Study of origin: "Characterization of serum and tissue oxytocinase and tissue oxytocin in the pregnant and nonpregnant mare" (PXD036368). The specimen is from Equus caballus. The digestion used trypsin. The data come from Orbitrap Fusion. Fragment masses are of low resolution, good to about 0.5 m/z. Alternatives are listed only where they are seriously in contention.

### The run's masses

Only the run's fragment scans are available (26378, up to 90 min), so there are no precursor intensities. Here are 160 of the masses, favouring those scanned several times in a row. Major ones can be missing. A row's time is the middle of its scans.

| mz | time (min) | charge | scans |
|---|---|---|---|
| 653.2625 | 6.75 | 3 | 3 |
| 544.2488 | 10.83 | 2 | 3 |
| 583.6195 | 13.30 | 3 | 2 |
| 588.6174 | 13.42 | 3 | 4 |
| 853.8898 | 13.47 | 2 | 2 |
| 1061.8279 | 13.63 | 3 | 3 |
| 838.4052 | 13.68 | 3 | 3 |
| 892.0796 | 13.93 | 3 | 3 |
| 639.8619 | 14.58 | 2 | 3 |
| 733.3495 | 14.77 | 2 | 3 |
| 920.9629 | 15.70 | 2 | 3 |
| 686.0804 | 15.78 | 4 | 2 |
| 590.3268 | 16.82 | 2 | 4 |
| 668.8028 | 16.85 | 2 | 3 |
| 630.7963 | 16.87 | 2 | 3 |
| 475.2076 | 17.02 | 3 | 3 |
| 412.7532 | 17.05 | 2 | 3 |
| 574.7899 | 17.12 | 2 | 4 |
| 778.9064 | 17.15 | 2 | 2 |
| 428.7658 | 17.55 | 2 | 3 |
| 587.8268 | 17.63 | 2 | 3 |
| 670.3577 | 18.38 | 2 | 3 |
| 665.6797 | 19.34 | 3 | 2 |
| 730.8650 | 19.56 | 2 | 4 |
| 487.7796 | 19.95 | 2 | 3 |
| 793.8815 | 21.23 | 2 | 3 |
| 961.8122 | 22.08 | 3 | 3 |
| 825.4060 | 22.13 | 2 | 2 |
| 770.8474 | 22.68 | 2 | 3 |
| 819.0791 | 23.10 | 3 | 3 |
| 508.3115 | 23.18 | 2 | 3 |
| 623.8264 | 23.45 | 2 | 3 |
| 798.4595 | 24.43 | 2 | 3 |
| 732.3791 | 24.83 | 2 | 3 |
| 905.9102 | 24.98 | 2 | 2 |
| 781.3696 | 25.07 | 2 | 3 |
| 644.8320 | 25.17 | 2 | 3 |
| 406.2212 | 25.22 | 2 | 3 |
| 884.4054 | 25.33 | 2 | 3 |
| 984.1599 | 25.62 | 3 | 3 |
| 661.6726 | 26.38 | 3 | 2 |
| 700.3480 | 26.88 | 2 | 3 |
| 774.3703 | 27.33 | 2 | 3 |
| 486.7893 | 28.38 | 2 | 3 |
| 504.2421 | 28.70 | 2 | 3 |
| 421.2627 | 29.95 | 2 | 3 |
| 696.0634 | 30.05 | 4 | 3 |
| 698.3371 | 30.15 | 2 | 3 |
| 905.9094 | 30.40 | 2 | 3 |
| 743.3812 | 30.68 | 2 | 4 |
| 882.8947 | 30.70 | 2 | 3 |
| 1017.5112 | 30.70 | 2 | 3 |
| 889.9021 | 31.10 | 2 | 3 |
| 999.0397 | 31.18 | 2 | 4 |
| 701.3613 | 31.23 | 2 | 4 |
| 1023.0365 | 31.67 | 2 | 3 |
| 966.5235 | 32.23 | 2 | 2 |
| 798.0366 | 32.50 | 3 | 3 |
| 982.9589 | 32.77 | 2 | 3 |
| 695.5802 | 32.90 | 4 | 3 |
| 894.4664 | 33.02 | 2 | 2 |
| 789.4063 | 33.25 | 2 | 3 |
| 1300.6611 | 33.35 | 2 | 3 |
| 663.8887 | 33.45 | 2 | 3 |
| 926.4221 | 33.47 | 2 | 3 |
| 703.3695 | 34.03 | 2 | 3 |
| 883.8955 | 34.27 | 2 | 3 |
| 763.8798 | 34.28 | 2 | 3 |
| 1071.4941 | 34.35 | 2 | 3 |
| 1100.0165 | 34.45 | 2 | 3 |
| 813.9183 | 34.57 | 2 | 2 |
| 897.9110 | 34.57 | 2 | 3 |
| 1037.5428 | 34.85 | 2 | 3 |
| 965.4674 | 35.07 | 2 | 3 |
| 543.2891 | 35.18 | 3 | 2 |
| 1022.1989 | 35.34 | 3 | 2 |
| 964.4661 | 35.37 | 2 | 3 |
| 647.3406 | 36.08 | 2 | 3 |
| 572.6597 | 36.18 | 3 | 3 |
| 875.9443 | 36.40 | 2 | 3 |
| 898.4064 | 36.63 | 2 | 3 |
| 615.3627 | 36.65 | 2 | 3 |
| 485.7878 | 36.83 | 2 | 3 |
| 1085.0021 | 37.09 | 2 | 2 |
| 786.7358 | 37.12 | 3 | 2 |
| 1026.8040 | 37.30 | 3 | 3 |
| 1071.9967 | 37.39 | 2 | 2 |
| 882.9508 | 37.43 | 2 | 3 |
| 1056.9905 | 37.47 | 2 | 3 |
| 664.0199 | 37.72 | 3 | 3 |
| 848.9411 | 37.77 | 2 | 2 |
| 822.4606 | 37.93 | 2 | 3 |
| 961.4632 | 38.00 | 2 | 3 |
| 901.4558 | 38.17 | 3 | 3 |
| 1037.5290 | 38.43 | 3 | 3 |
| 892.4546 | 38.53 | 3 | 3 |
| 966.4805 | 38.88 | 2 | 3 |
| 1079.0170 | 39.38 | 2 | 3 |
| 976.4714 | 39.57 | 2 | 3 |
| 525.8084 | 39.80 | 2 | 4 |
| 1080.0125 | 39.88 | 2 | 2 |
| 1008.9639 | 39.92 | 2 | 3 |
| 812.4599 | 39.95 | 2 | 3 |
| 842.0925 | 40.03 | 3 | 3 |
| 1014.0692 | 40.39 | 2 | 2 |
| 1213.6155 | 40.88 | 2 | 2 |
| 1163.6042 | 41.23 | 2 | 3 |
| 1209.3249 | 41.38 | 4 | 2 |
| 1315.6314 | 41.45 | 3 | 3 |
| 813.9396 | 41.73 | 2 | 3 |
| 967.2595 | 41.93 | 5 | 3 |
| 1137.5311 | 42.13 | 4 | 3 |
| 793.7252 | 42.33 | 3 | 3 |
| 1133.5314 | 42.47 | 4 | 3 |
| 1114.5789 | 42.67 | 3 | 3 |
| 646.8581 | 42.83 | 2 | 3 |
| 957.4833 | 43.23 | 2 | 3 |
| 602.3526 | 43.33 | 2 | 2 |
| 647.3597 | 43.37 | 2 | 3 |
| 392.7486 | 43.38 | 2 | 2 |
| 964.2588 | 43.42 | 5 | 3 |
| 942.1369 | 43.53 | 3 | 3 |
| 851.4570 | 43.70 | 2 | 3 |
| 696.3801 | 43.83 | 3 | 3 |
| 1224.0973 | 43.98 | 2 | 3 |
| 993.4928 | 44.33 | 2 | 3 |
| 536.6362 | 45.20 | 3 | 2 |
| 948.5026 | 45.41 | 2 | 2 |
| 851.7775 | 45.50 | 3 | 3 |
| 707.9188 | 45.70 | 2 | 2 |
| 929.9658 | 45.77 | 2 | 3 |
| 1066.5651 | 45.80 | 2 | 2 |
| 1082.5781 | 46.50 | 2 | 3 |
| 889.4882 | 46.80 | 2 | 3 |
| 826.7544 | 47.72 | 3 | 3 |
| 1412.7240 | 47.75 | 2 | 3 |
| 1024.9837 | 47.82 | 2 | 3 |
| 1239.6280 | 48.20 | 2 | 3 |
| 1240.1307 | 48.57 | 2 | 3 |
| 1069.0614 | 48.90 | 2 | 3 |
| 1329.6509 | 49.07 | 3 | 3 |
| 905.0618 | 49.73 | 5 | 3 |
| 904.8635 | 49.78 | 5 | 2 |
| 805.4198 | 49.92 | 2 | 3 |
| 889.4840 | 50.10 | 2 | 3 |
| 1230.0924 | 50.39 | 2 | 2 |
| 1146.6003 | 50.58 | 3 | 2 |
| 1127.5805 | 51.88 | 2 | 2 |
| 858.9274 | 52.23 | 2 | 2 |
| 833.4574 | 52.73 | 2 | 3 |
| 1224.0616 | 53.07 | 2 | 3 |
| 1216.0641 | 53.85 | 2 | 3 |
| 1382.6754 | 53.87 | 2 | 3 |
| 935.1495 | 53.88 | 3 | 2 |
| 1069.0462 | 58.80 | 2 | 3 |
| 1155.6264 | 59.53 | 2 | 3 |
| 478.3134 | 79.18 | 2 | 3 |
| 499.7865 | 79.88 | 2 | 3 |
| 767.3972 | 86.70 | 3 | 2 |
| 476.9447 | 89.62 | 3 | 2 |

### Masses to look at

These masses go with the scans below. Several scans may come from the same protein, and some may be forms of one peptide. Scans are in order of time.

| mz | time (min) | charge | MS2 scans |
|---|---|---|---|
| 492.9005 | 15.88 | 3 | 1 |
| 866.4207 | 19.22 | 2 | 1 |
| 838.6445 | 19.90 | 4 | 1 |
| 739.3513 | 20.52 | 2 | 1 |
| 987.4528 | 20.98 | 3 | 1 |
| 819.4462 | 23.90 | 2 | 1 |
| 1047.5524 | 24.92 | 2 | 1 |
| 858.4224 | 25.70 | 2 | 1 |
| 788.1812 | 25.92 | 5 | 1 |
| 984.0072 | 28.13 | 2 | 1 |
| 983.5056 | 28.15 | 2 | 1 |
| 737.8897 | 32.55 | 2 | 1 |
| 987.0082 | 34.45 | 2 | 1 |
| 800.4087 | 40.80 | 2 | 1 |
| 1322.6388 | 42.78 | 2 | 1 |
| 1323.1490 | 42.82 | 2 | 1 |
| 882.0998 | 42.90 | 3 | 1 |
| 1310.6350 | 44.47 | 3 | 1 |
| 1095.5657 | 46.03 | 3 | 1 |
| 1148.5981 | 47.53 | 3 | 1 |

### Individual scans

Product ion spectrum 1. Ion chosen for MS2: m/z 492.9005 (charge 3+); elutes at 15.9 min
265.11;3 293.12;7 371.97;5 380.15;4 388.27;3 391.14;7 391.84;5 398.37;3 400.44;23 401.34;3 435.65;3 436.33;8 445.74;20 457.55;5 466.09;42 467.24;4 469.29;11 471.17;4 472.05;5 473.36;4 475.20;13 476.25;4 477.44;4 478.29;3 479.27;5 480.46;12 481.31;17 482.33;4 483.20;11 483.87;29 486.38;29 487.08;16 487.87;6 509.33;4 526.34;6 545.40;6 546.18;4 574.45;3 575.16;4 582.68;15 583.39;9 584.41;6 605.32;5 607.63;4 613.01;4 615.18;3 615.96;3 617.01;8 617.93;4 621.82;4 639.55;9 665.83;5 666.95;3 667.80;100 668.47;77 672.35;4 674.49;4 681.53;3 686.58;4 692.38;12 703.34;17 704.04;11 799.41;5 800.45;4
Annotation:
y10++: 667.80
y10+++: 445.74
y11++: 703.34
parent-H2O+++: 487.08
y8++: 582.68
y11+++: 469.29
y9++: 639.55
Sequence: AAGLLHHC[Carbamidomethyl]C[Carbamidomethyl]FYK (confident, 99%)
From: Amine oxidase (F6T7X3)

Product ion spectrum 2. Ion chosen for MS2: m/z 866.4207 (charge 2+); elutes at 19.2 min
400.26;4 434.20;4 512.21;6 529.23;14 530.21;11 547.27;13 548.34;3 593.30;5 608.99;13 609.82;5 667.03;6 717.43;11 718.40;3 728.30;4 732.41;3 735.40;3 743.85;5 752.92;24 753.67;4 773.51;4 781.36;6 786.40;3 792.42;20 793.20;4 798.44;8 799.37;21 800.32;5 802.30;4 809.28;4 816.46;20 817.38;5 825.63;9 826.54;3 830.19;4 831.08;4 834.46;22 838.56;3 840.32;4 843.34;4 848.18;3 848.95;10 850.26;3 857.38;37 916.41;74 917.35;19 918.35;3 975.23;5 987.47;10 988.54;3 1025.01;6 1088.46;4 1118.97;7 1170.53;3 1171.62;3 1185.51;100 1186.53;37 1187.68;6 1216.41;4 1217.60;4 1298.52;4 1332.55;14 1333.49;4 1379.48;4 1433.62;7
Annotation:
y12: 1185.51
y9: 916.41
y12 isotope: 1186.53
parent-H2O++: 857.38
y15++: 752.92
b8-NH3: 799.37
b8: 816.46
y9 isotope: 917.35
y13: 1332.55
b5-H2O: 529.23
b5: 547.27
y14++ or a7: 717.43
y10: 987.47
b8-H2O: 798.44
y14: 1433.62
y12++: 593.30
b8-NH3 isotope: 800.32
b8 isotope: 817.38
y13 isotope: 1333.49
b13: 1298.52
b4: 400.26
y4: 434.20
y11: 1088.46
y8-NH3: 802.30
b7-NH3: 728.30
y10 isotope: 988.54
y7: 732.41
b12: 1170.53
b5 isotope: 548.34
b12 isotope: 1171.62
Sequence: NLATM[Oxidation]PTAPSGLQSGDR (confident, 99%)
From: Amine oxidase (F6T7X3)

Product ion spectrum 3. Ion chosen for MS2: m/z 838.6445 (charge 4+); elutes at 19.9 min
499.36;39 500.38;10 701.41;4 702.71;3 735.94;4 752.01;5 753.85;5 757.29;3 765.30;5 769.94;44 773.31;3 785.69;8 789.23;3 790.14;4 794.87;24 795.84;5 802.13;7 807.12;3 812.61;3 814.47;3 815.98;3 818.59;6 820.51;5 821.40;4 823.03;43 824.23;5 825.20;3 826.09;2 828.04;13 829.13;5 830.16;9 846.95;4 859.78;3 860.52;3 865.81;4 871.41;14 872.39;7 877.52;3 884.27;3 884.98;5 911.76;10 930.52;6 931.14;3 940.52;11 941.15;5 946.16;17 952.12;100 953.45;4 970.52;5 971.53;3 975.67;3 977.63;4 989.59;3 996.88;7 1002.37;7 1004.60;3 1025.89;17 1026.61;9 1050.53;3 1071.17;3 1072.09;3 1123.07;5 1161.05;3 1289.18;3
Annotation:
b26+++: 952.12
y21+++: 823.03
y4: 499.36
b21+++: 794.87
y16++: 946.16
y28+++: 1025.89
y8: 871.41
b22+++ or b8: 828.04
y25+++: 940.52
y4 isotope: 500.38
y24+++ or b17-H2O++: 911.76
y8 isotope: 872.39
b20++: 1123.07
y9: 970.52
y6: 701.41
b7: 757.29
y15++: 877.52
y18++: 1071.17
y17++: 989.59
y9 isotope: 971.53
y7: 814.47
Sequence: FEAGQSHAGVVQYSHNQM[Oxidation]QEHVGLSDPNIR (confident, 99%)
From: Collagen alpha-1(VI) chain (COL6A1, A0A3Q2KM06)

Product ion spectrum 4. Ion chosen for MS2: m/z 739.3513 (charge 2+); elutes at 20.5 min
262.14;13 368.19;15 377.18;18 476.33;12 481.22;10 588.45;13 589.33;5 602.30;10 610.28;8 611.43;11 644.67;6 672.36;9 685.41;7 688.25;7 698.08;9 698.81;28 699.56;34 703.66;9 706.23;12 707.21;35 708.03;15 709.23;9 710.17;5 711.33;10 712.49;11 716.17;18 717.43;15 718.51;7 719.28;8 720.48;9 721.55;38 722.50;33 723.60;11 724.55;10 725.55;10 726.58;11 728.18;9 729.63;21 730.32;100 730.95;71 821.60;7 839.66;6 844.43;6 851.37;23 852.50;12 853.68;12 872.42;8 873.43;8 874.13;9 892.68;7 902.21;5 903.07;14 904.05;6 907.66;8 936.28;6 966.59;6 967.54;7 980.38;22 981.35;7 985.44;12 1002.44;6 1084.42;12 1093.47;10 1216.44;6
Annotation:
parent-H2O++: 730.32
y7: 851.37
y8: 980.38
y3: 377.18
b3-NH3: 368.19
y2: 262.14
b9-NH3: 1084.42
y4: 476.33
y7 isotope: 852.50
b8-NH3: 985.44
y10++: 611.43
b4-NH3: 481.22
y9: 1093.47
b7-NH3: 872.42
b5-NH3: 610.28
y6-NH3: 719.28
y8 isotope: 981.35
b8: 1002.44
b10: 1216.44
y5: 589.33
Sequence: QQQLEDM[Oxidation]IVDSR (confident, 99%)
From: Utrophin (UTRN, A0A9L0R0C1)

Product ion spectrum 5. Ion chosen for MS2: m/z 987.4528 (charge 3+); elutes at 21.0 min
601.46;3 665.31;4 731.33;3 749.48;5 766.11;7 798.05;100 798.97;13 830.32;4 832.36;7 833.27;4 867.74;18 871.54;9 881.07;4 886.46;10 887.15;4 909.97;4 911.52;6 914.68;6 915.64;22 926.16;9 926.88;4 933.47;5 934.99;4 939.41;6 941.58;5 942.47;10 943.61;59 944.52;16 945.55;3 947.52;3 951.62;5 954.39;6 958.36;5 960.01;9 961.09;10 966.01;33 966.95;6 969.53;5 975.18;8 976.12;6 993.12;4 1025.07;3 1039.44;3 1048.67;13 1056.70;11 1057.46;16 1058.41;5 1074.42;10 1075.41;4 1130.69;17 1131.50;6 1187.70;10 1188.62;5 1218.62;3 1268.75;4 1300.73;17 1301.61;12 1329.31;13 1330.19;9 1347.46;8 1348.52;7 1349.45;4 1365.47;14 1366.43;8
Annotation: none
Sequence: unidentified

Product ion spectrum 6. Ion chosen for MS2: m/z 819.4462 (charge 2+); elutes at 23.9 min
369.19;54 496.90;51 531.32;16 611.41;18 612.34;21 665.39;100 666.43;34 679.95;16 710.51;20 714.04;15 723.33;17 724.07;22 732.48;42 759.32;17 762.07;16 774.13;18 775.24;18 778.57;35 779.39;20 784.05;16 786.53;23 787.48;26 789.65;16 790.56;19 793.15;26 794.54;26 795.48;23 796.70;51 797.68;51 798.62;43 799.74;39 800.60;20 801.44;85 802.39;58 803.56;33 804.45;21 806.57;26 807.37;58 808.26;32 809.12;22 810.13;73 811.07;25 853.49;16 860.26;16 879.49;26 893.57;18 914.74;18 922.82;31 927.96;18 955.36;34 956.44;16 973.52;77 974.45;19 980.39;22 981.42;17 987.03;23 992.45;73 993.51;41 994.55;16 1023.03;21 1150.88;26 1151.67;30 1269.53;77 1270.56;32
Annotation:
y6: 665.39
b10: 973.52
b13: 1269.53
parent-H2O++: 810.13
y3: 369.19
y7: 778.57
y6 isotope: 666.43
b13 isotope: 1270.56
y9: 980.39
y7 isotope: 779.39
b10 isotope: 974.45
y8: 893.57
y9 isotope: 981.42
b9: 860.26
Sequence: VVLTSSASDIPAQPPR (probable, 90%)
From: Utrophin (UTRN, A0A9L0R0C1)

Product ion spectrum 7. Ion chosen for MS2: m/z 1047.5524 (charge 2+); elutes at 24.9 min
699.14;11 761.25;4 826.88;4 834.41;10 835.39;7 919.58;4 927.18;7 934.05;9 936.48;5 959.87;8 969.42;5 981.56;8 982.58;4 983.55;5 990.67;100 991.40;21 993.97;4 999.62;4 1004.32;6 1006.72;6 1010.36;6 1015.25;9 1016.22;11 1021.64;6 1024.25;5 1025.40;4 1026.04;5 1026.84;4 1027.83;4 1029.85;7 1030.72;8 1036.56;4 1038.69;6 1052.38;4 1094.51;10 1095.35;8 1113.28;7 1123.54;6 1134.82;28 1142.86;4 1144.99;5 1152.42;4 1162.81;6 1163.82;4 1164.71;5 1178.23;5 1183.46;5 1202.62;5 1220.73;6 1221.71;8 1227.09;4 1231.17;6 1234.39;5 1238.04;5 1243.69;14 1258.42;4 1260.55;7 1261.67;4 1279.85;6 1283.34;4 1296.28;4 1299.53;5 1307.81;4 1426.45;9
Annotation: none
Sequence: no confident match

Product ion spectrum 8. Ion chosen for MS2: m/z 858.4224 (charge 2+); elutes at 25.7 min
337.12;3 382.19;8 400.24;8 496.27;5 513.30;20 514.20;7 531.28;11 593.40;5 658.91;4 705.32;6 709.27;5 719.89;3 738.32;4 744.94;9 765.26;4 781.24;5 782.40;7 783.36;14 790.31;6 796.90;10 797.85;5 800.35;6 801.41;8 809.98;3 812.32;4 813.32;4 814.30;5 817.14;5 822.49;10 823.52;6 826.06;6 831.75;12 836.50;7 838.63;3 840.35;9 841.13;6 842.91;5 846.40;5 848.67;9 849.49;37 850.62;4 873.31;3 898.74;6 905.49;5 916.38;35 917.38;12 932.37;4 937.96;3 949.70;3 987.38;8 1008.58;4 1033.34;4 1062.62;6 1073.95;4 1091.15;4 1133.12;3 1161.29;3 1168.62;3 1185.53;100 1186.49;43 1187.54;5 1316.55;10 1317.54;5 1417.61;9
Against scan 2, the neutral mass is about 16.00 Da lighter. The peaks in common include scan 2's b4, y9, y10, y12 and y12++. Shifted by that mass, divided by the ion's charge: scan 2's b5 to 531.28, b8 to 800.35, y13 to 1316.55, y14 to 1417.61, y15++ to 744.94.
Annotation:
y12: 1185.53
y12 isotope: 1186.49
parent-H2O++: 849.49
y9: 916.38
b5-H2O: 513.30
b8-NH3: 783.36
y9 isotope: 917.38
b5: 531.28
y13: 1316.55
y14: 1417.61
y15++: 744.94
y16++ or y8-H2O: 801.41
y10: 987.38
b4: 400.24
b4-H2O: 382.19
b8-H2O: 782.40
b8: 800.35
y14++: 709.27
y13 isotope: 1317.54
y12++: 593.40
y13++: 658.91
Sequence: NLATMPTAPSGLQSGDR (probable, 90%)
From: Amine oxidase (F6T7X3)

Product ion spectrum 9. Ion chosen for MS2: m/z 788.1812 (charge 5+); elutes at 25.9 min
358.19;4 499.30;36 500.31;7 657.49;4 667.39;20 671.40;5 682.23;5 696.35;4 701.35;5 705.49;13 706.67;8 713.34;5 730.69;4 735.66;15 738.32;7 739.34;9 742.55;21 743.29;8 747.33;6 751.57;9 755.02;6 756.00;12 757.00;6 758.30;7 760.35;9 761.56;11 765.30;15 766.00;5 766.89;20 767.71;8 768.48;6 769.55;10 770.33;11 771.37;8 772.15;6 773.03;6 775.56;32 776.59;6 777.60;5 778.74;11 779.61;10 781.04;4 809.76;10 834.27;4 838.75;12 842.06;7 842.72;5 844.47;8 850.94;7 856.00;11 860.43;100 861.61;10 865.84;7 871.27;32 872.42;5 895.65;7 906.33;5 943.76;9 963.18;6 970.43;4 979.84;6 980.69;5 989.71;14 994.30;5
Annotation:
y4: 499.30
y8: 871.27
b14++: 735.66
b7-NH3: 844.47
y4 isotope: 500.31
y6: 701.35
y8 isotope: 872.42
b3: 358.19
Sequence: DELVKFEAGQSHAGVVQYSHNQM[Oxidation]QEHVGLSDPNIR with an M+1 precursor (probable, 90%)
From: Collagen alpha-1(VI) chain (COL6A1, A0A3Q2KM06)

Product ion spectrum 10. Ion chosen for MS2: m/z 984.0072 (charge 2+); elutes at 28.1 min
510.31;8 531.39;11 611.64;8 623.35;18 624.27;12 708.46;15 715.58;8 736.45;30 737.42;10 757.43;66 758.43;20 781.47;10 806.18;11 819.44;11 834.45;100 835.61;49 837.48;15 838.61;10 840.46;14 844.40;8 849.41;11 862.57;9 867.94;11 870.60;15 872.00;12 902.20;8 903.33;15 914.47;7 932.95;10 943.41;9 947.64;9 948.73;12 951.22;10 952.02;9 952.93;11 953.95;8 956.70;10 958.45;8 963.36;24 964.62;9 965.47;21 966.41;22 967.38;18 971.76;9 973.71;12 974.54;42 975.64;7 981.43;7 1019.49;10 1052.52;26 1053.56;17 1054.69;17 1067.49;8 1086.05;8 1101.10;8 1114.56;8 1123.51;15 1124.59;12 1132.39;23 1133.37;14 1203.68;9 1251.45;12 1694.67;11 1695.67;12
Annotation:
y8: 834.45
y8 isotope: 835.61
parent-H2O++: 974.54
y10: 1052.52
b10: 1132.39
y10 isotope: 1053.56
y16++: 870.60
y11: 1123.51
b10 isotope: 1133.37
y6: 624.27
y12: 1251.45
b16 isotope: 1695.67
y11 isotope: 1124.59
b16: 1694.67
b10-H2O: 1114.56
y4: 510.31
b8: 914.47
y9: 981.43
Sequence: LLETEEQAAFPLGGTHPR with an M+1 precursor (confident, 99%)
From: Amine oxidase (F6T7X3)

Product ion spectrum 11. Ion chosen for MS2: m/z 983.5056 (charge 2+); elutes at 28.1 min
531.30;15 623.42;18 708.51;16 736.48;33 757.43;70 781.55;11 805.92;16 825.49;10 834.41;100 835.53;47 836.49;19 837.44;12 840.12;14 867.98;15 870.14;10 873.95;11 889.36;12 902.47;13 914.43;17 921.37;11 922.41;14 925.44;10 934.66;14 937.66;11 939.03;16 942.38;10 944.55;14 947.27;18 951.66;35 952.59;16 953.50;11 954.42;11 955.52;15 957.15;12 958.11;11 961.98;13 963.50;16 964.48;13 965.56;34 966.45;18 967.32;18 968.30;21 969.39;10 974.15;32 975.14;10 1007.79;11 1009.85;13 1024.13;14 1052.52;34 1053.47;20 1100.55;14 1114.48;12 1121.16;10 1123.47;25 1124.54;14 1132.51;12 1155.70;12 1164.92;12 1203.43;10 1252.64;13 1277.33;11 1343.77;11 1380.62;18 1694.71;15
Annotation:
y8: 834.41
y8 isotope: 835.53
y10: 1052.52
parent-H2O++: 974.15
y11: 1123.47
y10 isotope: 1053.47
y13: 1380.62
b8: 914.43
y15++: 805.92
y9-H2O: 963.50
b16: 1694.71
y11 isotope: 1124.54
b10-H2O: 1114.48
b10: 1132.51
Sequence: LLETEEQAAFPLGGTHPR (probable, 90%)
From: Amine oxidase (F6T7X3)

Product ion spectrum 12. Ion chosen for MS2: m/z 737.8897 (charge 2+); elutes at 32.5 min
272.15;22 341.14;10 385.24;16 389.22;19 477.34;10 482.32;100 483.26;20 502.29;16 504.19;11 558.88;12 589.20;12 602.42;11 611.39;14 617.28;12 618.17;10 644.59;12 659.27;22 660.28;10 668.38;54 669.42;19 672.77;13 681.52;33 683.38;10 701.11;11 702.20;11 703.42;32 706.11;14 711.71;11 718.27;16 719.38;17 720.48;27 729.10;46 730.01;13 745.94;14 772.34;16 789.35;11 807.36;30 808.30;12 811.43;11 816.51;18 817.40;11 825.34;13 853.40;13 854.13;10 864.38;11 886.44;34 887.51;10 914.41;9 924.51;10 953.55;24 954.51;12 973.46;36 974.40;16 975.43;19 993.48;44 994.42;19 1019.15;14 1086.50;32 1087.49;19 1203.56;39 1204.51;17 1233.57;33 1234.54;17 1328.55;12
Annotation:
y4: 482.32
y6: 668.38
parent-H2O++: 729.10
b9: 993.48
b11: 1203.56
y9: 973.46
y8: 886.44
y11: 1233.57
y12++: 681.52
y10: 1086.50
b7: 807.36
y2: 272.15
y4 isotope: 483.26
b9 isotope: 994.42
b9-H2O: 975.43
b3: 389.22
y10 isotope: 1087.49
y6 isotope: 669.42
b11 isotope: 1204.51
b6-NH3: 719.38
y11 isotope: 1234.54
y3: 385.24
y9 isotope: 974.40
b4: 502.29
b6-H2O: 718.27
y5: 611.39
b7 isotope: 808.30
b5: 589.20
y11++: 617.28
b8: 864.38
b7-H2O: 789.35
y8 isotope: 887.51
Sequence: IQM[Oxidation]LSFAGEPLPR (confident, 99%)
From: Amine oxidase (F6T7X3)

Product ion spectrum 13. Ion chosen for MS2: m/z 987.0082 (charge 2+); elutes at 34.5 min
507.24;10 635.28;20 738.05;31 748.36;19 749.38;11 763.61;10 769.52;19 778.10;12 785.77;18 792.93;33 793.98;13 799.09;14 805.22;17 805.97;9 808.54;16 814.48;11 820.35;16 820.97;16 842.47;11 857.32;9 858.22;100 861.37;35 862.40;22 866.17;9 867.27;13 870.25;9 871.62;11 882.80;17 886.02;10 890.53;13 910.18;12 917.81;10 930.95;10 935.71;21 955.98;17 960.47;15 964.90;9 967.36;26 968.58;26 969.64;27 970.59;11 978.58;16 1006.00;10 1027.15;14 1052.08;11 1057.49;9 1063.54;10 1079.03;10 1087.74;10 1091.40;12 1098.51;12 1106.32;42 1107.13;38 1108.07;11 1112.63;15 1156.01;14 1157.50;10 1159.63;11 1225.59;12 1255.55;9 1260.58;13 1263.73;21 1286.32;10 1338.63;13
Annotation:
y7: 861.37
y7 isotope: 862.40
y5: 635.28
y6: 748.36
y14++: 808.54
b10: 1112.63
b12: 1338.63
y11: 1260.58
b11: 1225.59
y10: 1159.63
b7: 814.48
y6 isotope: 749.38
y4: 507.24
Sequence: LDELNQTGQILLQQM[Oxidation]GR (confident, 99%)
From: Utrophin (UTRN, A0A9L0R0C1)

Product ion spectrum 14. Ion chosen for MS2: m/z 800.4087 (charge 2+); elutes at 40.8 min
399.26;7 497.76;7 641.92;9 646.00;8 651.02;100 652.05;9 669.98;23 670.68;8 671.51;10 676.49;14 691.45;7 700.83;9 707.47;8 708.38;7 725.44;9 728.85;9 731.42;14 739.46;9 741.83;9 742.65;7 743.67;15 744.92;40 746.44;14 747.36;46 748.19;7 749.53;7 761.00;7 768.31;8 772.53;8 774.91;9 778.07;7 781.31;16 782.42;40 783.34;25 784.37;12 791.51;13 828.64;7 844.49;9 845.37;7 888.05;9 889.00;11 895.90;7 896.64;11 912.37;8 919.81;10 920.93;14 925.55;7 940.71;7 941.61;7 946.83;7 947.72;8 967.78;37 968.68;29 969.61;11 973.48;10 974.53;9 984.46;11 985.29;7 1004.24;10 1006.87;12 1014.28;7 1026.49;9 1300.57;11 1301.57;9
Annotation:
y11++: 651.02
y6: 731.42
parent-H2O++: 791.51
b9: 984.46
y11: 1300.57
y8: 973.48
y11 isotope: 1301.57
y7: 844.49
y12++: 707.47
b9 isotope: 985.29
Sequence: EGLPTEEIDNILEK (confident, 99%)
From: Utrophin (UTRN, A0A9L0R0C1)

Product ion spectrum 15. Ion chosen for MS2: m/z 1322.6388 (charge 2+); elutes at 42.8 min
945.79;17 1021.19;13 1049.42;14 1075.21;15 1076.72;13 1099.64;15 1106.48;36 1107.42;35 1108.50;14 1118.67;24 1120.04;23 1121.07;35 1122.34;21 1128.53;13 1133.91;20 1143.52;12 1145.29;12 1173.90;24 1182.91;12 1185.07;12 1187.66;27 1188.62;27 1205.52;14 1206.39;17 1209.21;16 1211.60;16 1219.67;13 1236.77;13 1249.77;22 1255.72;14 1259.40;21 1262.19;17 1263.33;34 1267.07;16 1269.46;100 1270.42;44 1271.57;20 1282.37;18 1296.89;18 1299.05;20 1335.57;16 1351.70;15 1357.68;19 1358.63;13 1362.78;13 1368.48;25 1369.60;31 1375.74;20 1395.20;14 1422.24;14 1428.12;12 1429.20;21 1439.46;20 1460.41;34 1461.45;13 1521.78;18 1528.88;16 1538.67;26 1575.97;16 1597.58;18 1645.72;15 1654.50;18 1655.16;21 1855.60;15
Annotation:
y12: 1269.46
y12 isotope: 1270.42
y11: 1106.48
b14: 1538.67
y13: 1368.48
b10: 1118.67
b13: 1375.74
y14: 1439.46
b13-H2O: 1357.68
y16: 1597.58
b11: 1205.52
y10: 1049.42
Sequence: LAYEISLQEASAVYGGNSPASM[Oxidation]LTR (possible, 60%); LAYEISLQEASAVYGGNSP[Oxidation]ASMLTR (unlikely, 10%)
From: Amine oxidase (F6T7X3), if the peptide is right

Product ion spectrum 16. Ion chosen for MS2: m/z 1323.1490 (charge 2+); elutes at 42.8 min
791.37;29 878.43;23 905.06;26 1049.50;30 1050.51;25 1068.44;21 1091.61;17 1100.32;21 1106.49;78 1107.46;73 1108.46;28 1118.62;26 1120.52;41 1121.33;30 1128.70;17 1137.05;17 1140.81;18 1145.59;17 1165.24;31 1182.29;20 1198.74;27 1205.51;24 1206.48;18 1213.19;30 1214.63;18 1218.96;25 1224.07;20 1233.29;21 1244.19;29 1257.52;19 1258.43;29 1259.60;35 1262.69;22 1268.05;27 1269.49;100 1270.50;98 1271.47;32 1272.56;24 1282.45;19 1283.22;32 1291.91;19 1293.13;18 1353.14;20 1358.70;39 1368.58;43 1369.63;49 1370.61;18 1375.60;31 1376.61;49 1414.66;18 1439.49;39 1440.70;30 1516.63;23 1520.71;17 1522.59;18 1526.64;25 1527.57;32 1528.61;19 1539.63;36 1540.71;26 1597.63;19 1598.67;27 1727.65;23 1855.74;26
Annotation:
y12: 1270.50
y13: 1369.63
b12-NH3: 1259.60
y12 isotope: 1271.47
y15: 1527.57
b13: 1375.60
y7: 791.37
y16: 1598.67
b10: 1118.62
y18: 1855.74
b11: 1205.51
y8: 878.43
y17: 1727.65
y15 isotope: 1528.61
y13 isotope: 1370.61
b11 isotope: 1206.48
b14-H2O: 1520.71
Sequence: LAYEISLQEASAVYGGN[Deamidated]SPASM[Oxidation]LTR (possible, 45%); LAYEISLQEASAVYGGNSPASM[Oxidation]LTR with an M+1 precursor (unlikely, 35%); LAYEISLQEASAVYGGNSP[Oxidation]ASMLTR with an M+1 precursor (unlikely, 5%)
From: Amine oxidase (F6T7X3)

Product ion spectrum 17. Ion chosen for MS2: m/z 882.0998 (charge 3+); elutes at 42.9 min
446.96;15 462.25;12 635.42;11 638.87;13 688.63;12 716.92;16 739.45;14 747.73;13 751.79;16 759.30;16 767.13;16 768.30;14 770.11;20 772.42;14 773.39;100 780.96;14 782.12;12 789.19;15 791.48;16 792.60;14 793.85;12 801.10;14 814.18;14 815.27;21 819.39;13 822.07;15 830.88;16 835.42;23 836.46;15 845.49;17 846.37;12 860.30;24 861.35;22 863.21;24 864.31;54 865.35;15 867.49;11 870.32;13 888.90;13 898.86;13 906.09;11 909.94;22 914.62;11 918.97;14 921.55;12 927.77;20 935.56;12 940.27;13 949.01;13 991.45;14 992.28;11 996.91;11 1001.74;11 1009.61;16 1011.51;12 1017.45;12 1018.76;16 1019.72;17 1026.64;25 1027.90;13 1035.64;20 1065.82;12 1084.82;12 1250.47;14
Annotation:
y7-H2O or b7-NH3: 773.39
y17++: 864.31
b14++: 770.11
b18++ or y18++: 927.77
y7: 791.48
b7-H2O: 772.42
b12++: 638.87
y20++: 1027.90
b13++: 688.63
b20++: 1011.51
y21++: 1084.82
y12++: 635.42
Sequence: LAYEISLQEASAVYGGNSPASM[Oxidation]LTR (probable, 90%)
From: Amine oxidase (F6T7X3)

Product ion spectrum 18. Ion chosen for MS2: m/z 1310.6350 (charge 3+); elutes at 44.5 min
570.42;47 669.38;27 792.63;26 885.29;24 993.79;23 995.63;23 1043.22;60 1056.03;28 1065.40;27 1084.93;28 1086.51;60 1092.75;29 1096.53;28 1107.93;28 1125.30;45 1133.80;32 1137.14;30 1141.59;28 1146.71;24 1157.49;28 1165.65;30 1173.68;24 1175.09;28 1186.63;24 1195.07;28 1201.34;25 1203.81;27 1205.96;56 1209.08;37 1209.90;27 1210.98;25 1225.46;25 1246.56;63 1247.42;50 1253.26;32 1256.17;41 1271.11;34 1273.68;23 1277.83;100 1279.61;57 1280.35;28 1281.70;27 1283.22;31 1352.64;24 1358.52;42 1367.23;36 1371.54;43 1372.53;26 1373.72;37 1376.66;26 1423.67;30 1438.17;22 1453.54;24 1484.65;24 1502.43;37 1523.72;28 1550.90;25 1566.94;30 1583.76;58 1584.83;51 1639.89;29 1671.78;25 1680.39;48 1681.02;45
Annotation:
y29++: 1502.43
b19++: 1084.93
b28++: 1484.65
b12-NH3 or y28++: 1453.54
Sequence: KC[Carbamidomethyl]PDYTC[Carbamidomethyl]PITFSSPADITILLDGSASVGSHNFDITK with an M+2 precursor (possible, 45%); KC[Carbamidomethyl]PDYTC[Carbamidomethyl]PITFSSPADITILLDGSASVGSHN[Deamidated]FDITK with an M+1 precursor (unlikely, 10%)
From: Collagen alpha-1(VI) chain (COL6A1, A0A3Q2KM06), if the peptide is right

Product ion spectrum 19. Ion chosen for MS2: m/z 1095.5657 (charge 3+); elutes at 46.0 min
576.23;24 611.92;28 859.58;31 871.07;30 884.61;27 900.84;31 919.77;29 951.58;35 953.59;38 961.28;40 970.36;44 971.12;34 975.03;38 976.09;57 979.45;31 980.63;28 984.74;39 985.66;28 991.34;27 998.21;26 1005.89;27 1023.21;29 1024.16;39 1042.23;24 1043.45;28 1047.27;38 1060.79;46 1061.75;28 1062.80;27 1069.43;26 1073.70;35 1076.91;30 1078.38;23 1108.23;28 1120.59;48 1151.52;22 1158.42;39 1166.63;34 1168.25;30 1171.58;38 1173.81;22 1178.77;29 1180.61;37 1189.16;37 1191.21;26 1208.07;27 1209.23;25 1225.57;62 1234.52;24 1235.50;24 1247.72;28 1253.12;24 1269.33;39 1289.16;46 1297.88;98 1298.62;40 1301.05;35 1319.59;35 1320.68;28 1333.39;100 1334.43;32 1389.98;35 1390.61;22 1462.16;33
Annotation:
y26++: 1333.39
y25++: 1297.88
y23++: 1225.57
y30+++: 1024.16
y24++: 1269.33
b19++ or y29+++: 975.03
y27++: 1389.98
y29++: 1462.16
y22++: 1168.25
y12++: 611.92
b24++: 1208.07
y17++: 884.61
y11: 1151.52
Sequence: DVFGSIAGSDQLNVISC[Carbamidomethyl]QGLAPQGRPGISLVK with an M+1 precursor (possible, 60%); DVFGSIAGSDQ[Deamidated]LNVISC[Carbamidomethyl]QGLAPQGRPGISLVK (unlikely, 25%)
From: Collagen alpha-1(VI) chain (COL6A1, A0A3Q2KM06)

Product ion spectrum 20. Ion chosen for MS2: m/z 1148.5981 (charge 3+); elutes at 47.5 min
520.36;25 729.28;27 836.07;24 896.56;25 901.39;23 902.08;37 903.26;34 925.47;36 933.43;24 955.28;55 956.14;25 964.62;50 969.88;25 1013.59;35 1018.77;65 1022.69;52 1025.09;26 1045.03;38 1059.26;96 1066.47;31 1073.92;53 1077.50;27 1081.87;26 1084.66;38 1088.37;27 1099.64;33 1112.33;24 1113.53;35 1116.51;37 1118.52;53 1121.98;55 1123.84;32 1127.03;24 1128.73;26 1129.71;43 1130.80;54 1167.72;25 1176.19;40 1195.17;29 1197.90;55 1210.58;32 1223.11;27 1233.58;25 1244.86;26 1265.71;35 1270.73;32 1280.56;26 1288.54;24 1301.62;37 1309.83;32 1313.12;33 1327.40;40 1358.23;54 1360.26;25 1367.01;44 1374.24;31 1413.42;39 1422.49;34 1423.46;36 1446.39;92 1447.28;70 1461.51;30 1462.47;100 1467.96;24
Annotation:
y10 or y21++: 1197.90
y9: 1084.66
b24++: 1301.62
b17++: 925.47
b26++: 1422.49
b21++: 1123.84
b20++: 1088.37
y6: 729.28
b23++: 1244.86
Sequence: YIAIASTTVETSEPEKEVEPALELLEPIDQK with an M+1 precursor (possible, 45%)
From: a variant or close relative of Rab GDP dissociation inhibitor (GDI2, A0A9L0TG45), if the peptide is right

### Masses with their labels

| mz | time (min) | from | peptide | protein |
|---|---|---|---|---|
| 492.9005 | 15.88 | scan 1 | AAGLLHHC[Carbamidomethyl]C[Carbamidomethyl]FYK | Amine oxidase (F6T7X3) |
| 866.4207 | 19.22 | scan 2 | NLATM[Oxidation]PTAPSGLQSGDR | Amine oxidase (F6T7X3) |
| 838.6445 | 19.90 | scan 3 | FEAGQSHAGVVQYSHNQM[Oxidation]QEHVGLSDPNIR | COL6A1 |
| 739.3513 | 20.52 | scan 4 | QQQLEDM[Oxidation]IVDSR | UTRN |
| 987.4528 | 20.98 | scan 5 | no label | - |
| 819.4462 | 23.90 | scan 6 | VVLTSSASDIPAQPPR | UTRN |
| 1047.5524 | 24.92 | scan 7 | no label | - |
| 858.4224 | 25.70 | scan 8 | NLATMPTAPSGLQSGDR | Amine oxidase (F6T7X3) |
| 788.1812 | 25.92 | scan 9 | DELVKFEAGQSHAGVVQYSHNQM[Oxidation]QEHVGLSDPNIR with an M+1 precursor | COL6A1 |
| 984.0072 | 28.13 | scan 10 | LLETEEQAAFPLGGTHPR with an M+1 precursor | Amine oxidase (F6T7X3) |
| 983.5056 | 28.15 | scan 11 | LLETEEQAAFPLGGTHPR | Amine oxidase (F6T7X3) |
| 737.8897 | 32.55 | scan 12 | IQM[Oxidation]LSFAGEPLPR | Amine oxidase (F6T7X3) |
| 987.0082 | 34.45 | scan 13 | LDELNQTGQILLQQM[Oxidation]GR | UTRN |
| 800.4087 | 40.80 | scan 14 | EGLPTEEIDNILEK | UTRN |
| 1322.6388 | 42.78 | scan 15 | LAYEISLQEASAVYGGNSPASM[Oxidation]LTR (uncertain) | Amine oxidase (F6T7X3), if the peptide is right |
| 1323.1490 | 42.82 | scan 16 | LAYEISLQEASAVYGGN[Deamidated]SPASM[Oxidation]LTR (modification uncertain) | Amine oxidase (F6T7X3) |
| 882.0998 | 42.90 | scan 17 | LAYEISLQEASAVYGGNSPASM[Oxidation]LTR | Amine oxidase (F6T7X3) |
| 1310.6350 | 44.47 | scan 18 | KC[Carbamidomethyl]PDYTC[Carbamidomethyl]PITFSSPADITILLDGSASVGSHNFDITK with an M+2 precursor (only a guess) | COL6A1, if the peptide is right |
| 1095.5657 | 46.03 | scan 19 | DVFGSIAGSDQLNVISC[Carbamidomethyl]QGLAPQGRPGISLVK with an M+1 precursor (uncertain) | COL6A1 |
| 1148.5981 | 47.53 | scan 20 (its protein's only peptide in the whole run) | YIAIASTTVETSEPEKEVEPALELLEPIDQK with an M+1 precursor (only a guess) | a variant or close relative of GDI2, if the peptide is right (rests on one peptide) |

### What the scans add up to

- Scans 1, 2, 8, 10, 11, 12, 16 and 17: 5 peptides of Amine oxidase (F6T7X3). These scans cover residues 191-202, 207-223, 359-383, 568-585 and 605-617 of its 775 residues. Scan 15 may belong here too.
- Scans 3, 9 and 19: 3 peptides of Collagen alpha-1(VI) chain (COL6A1, A0A3Q2KM06). These scans cover residues 648-682 and 758-789 of its 1027 residues. Scan 18 may belong here too.
- Scans 4, 6, 13 and 14: 4 peptides of Utrophin (UTRN, A0A9L0R0C1). These scans cover residues 747-777, 2209-2224 and 2331-2342 of its 3453 residues.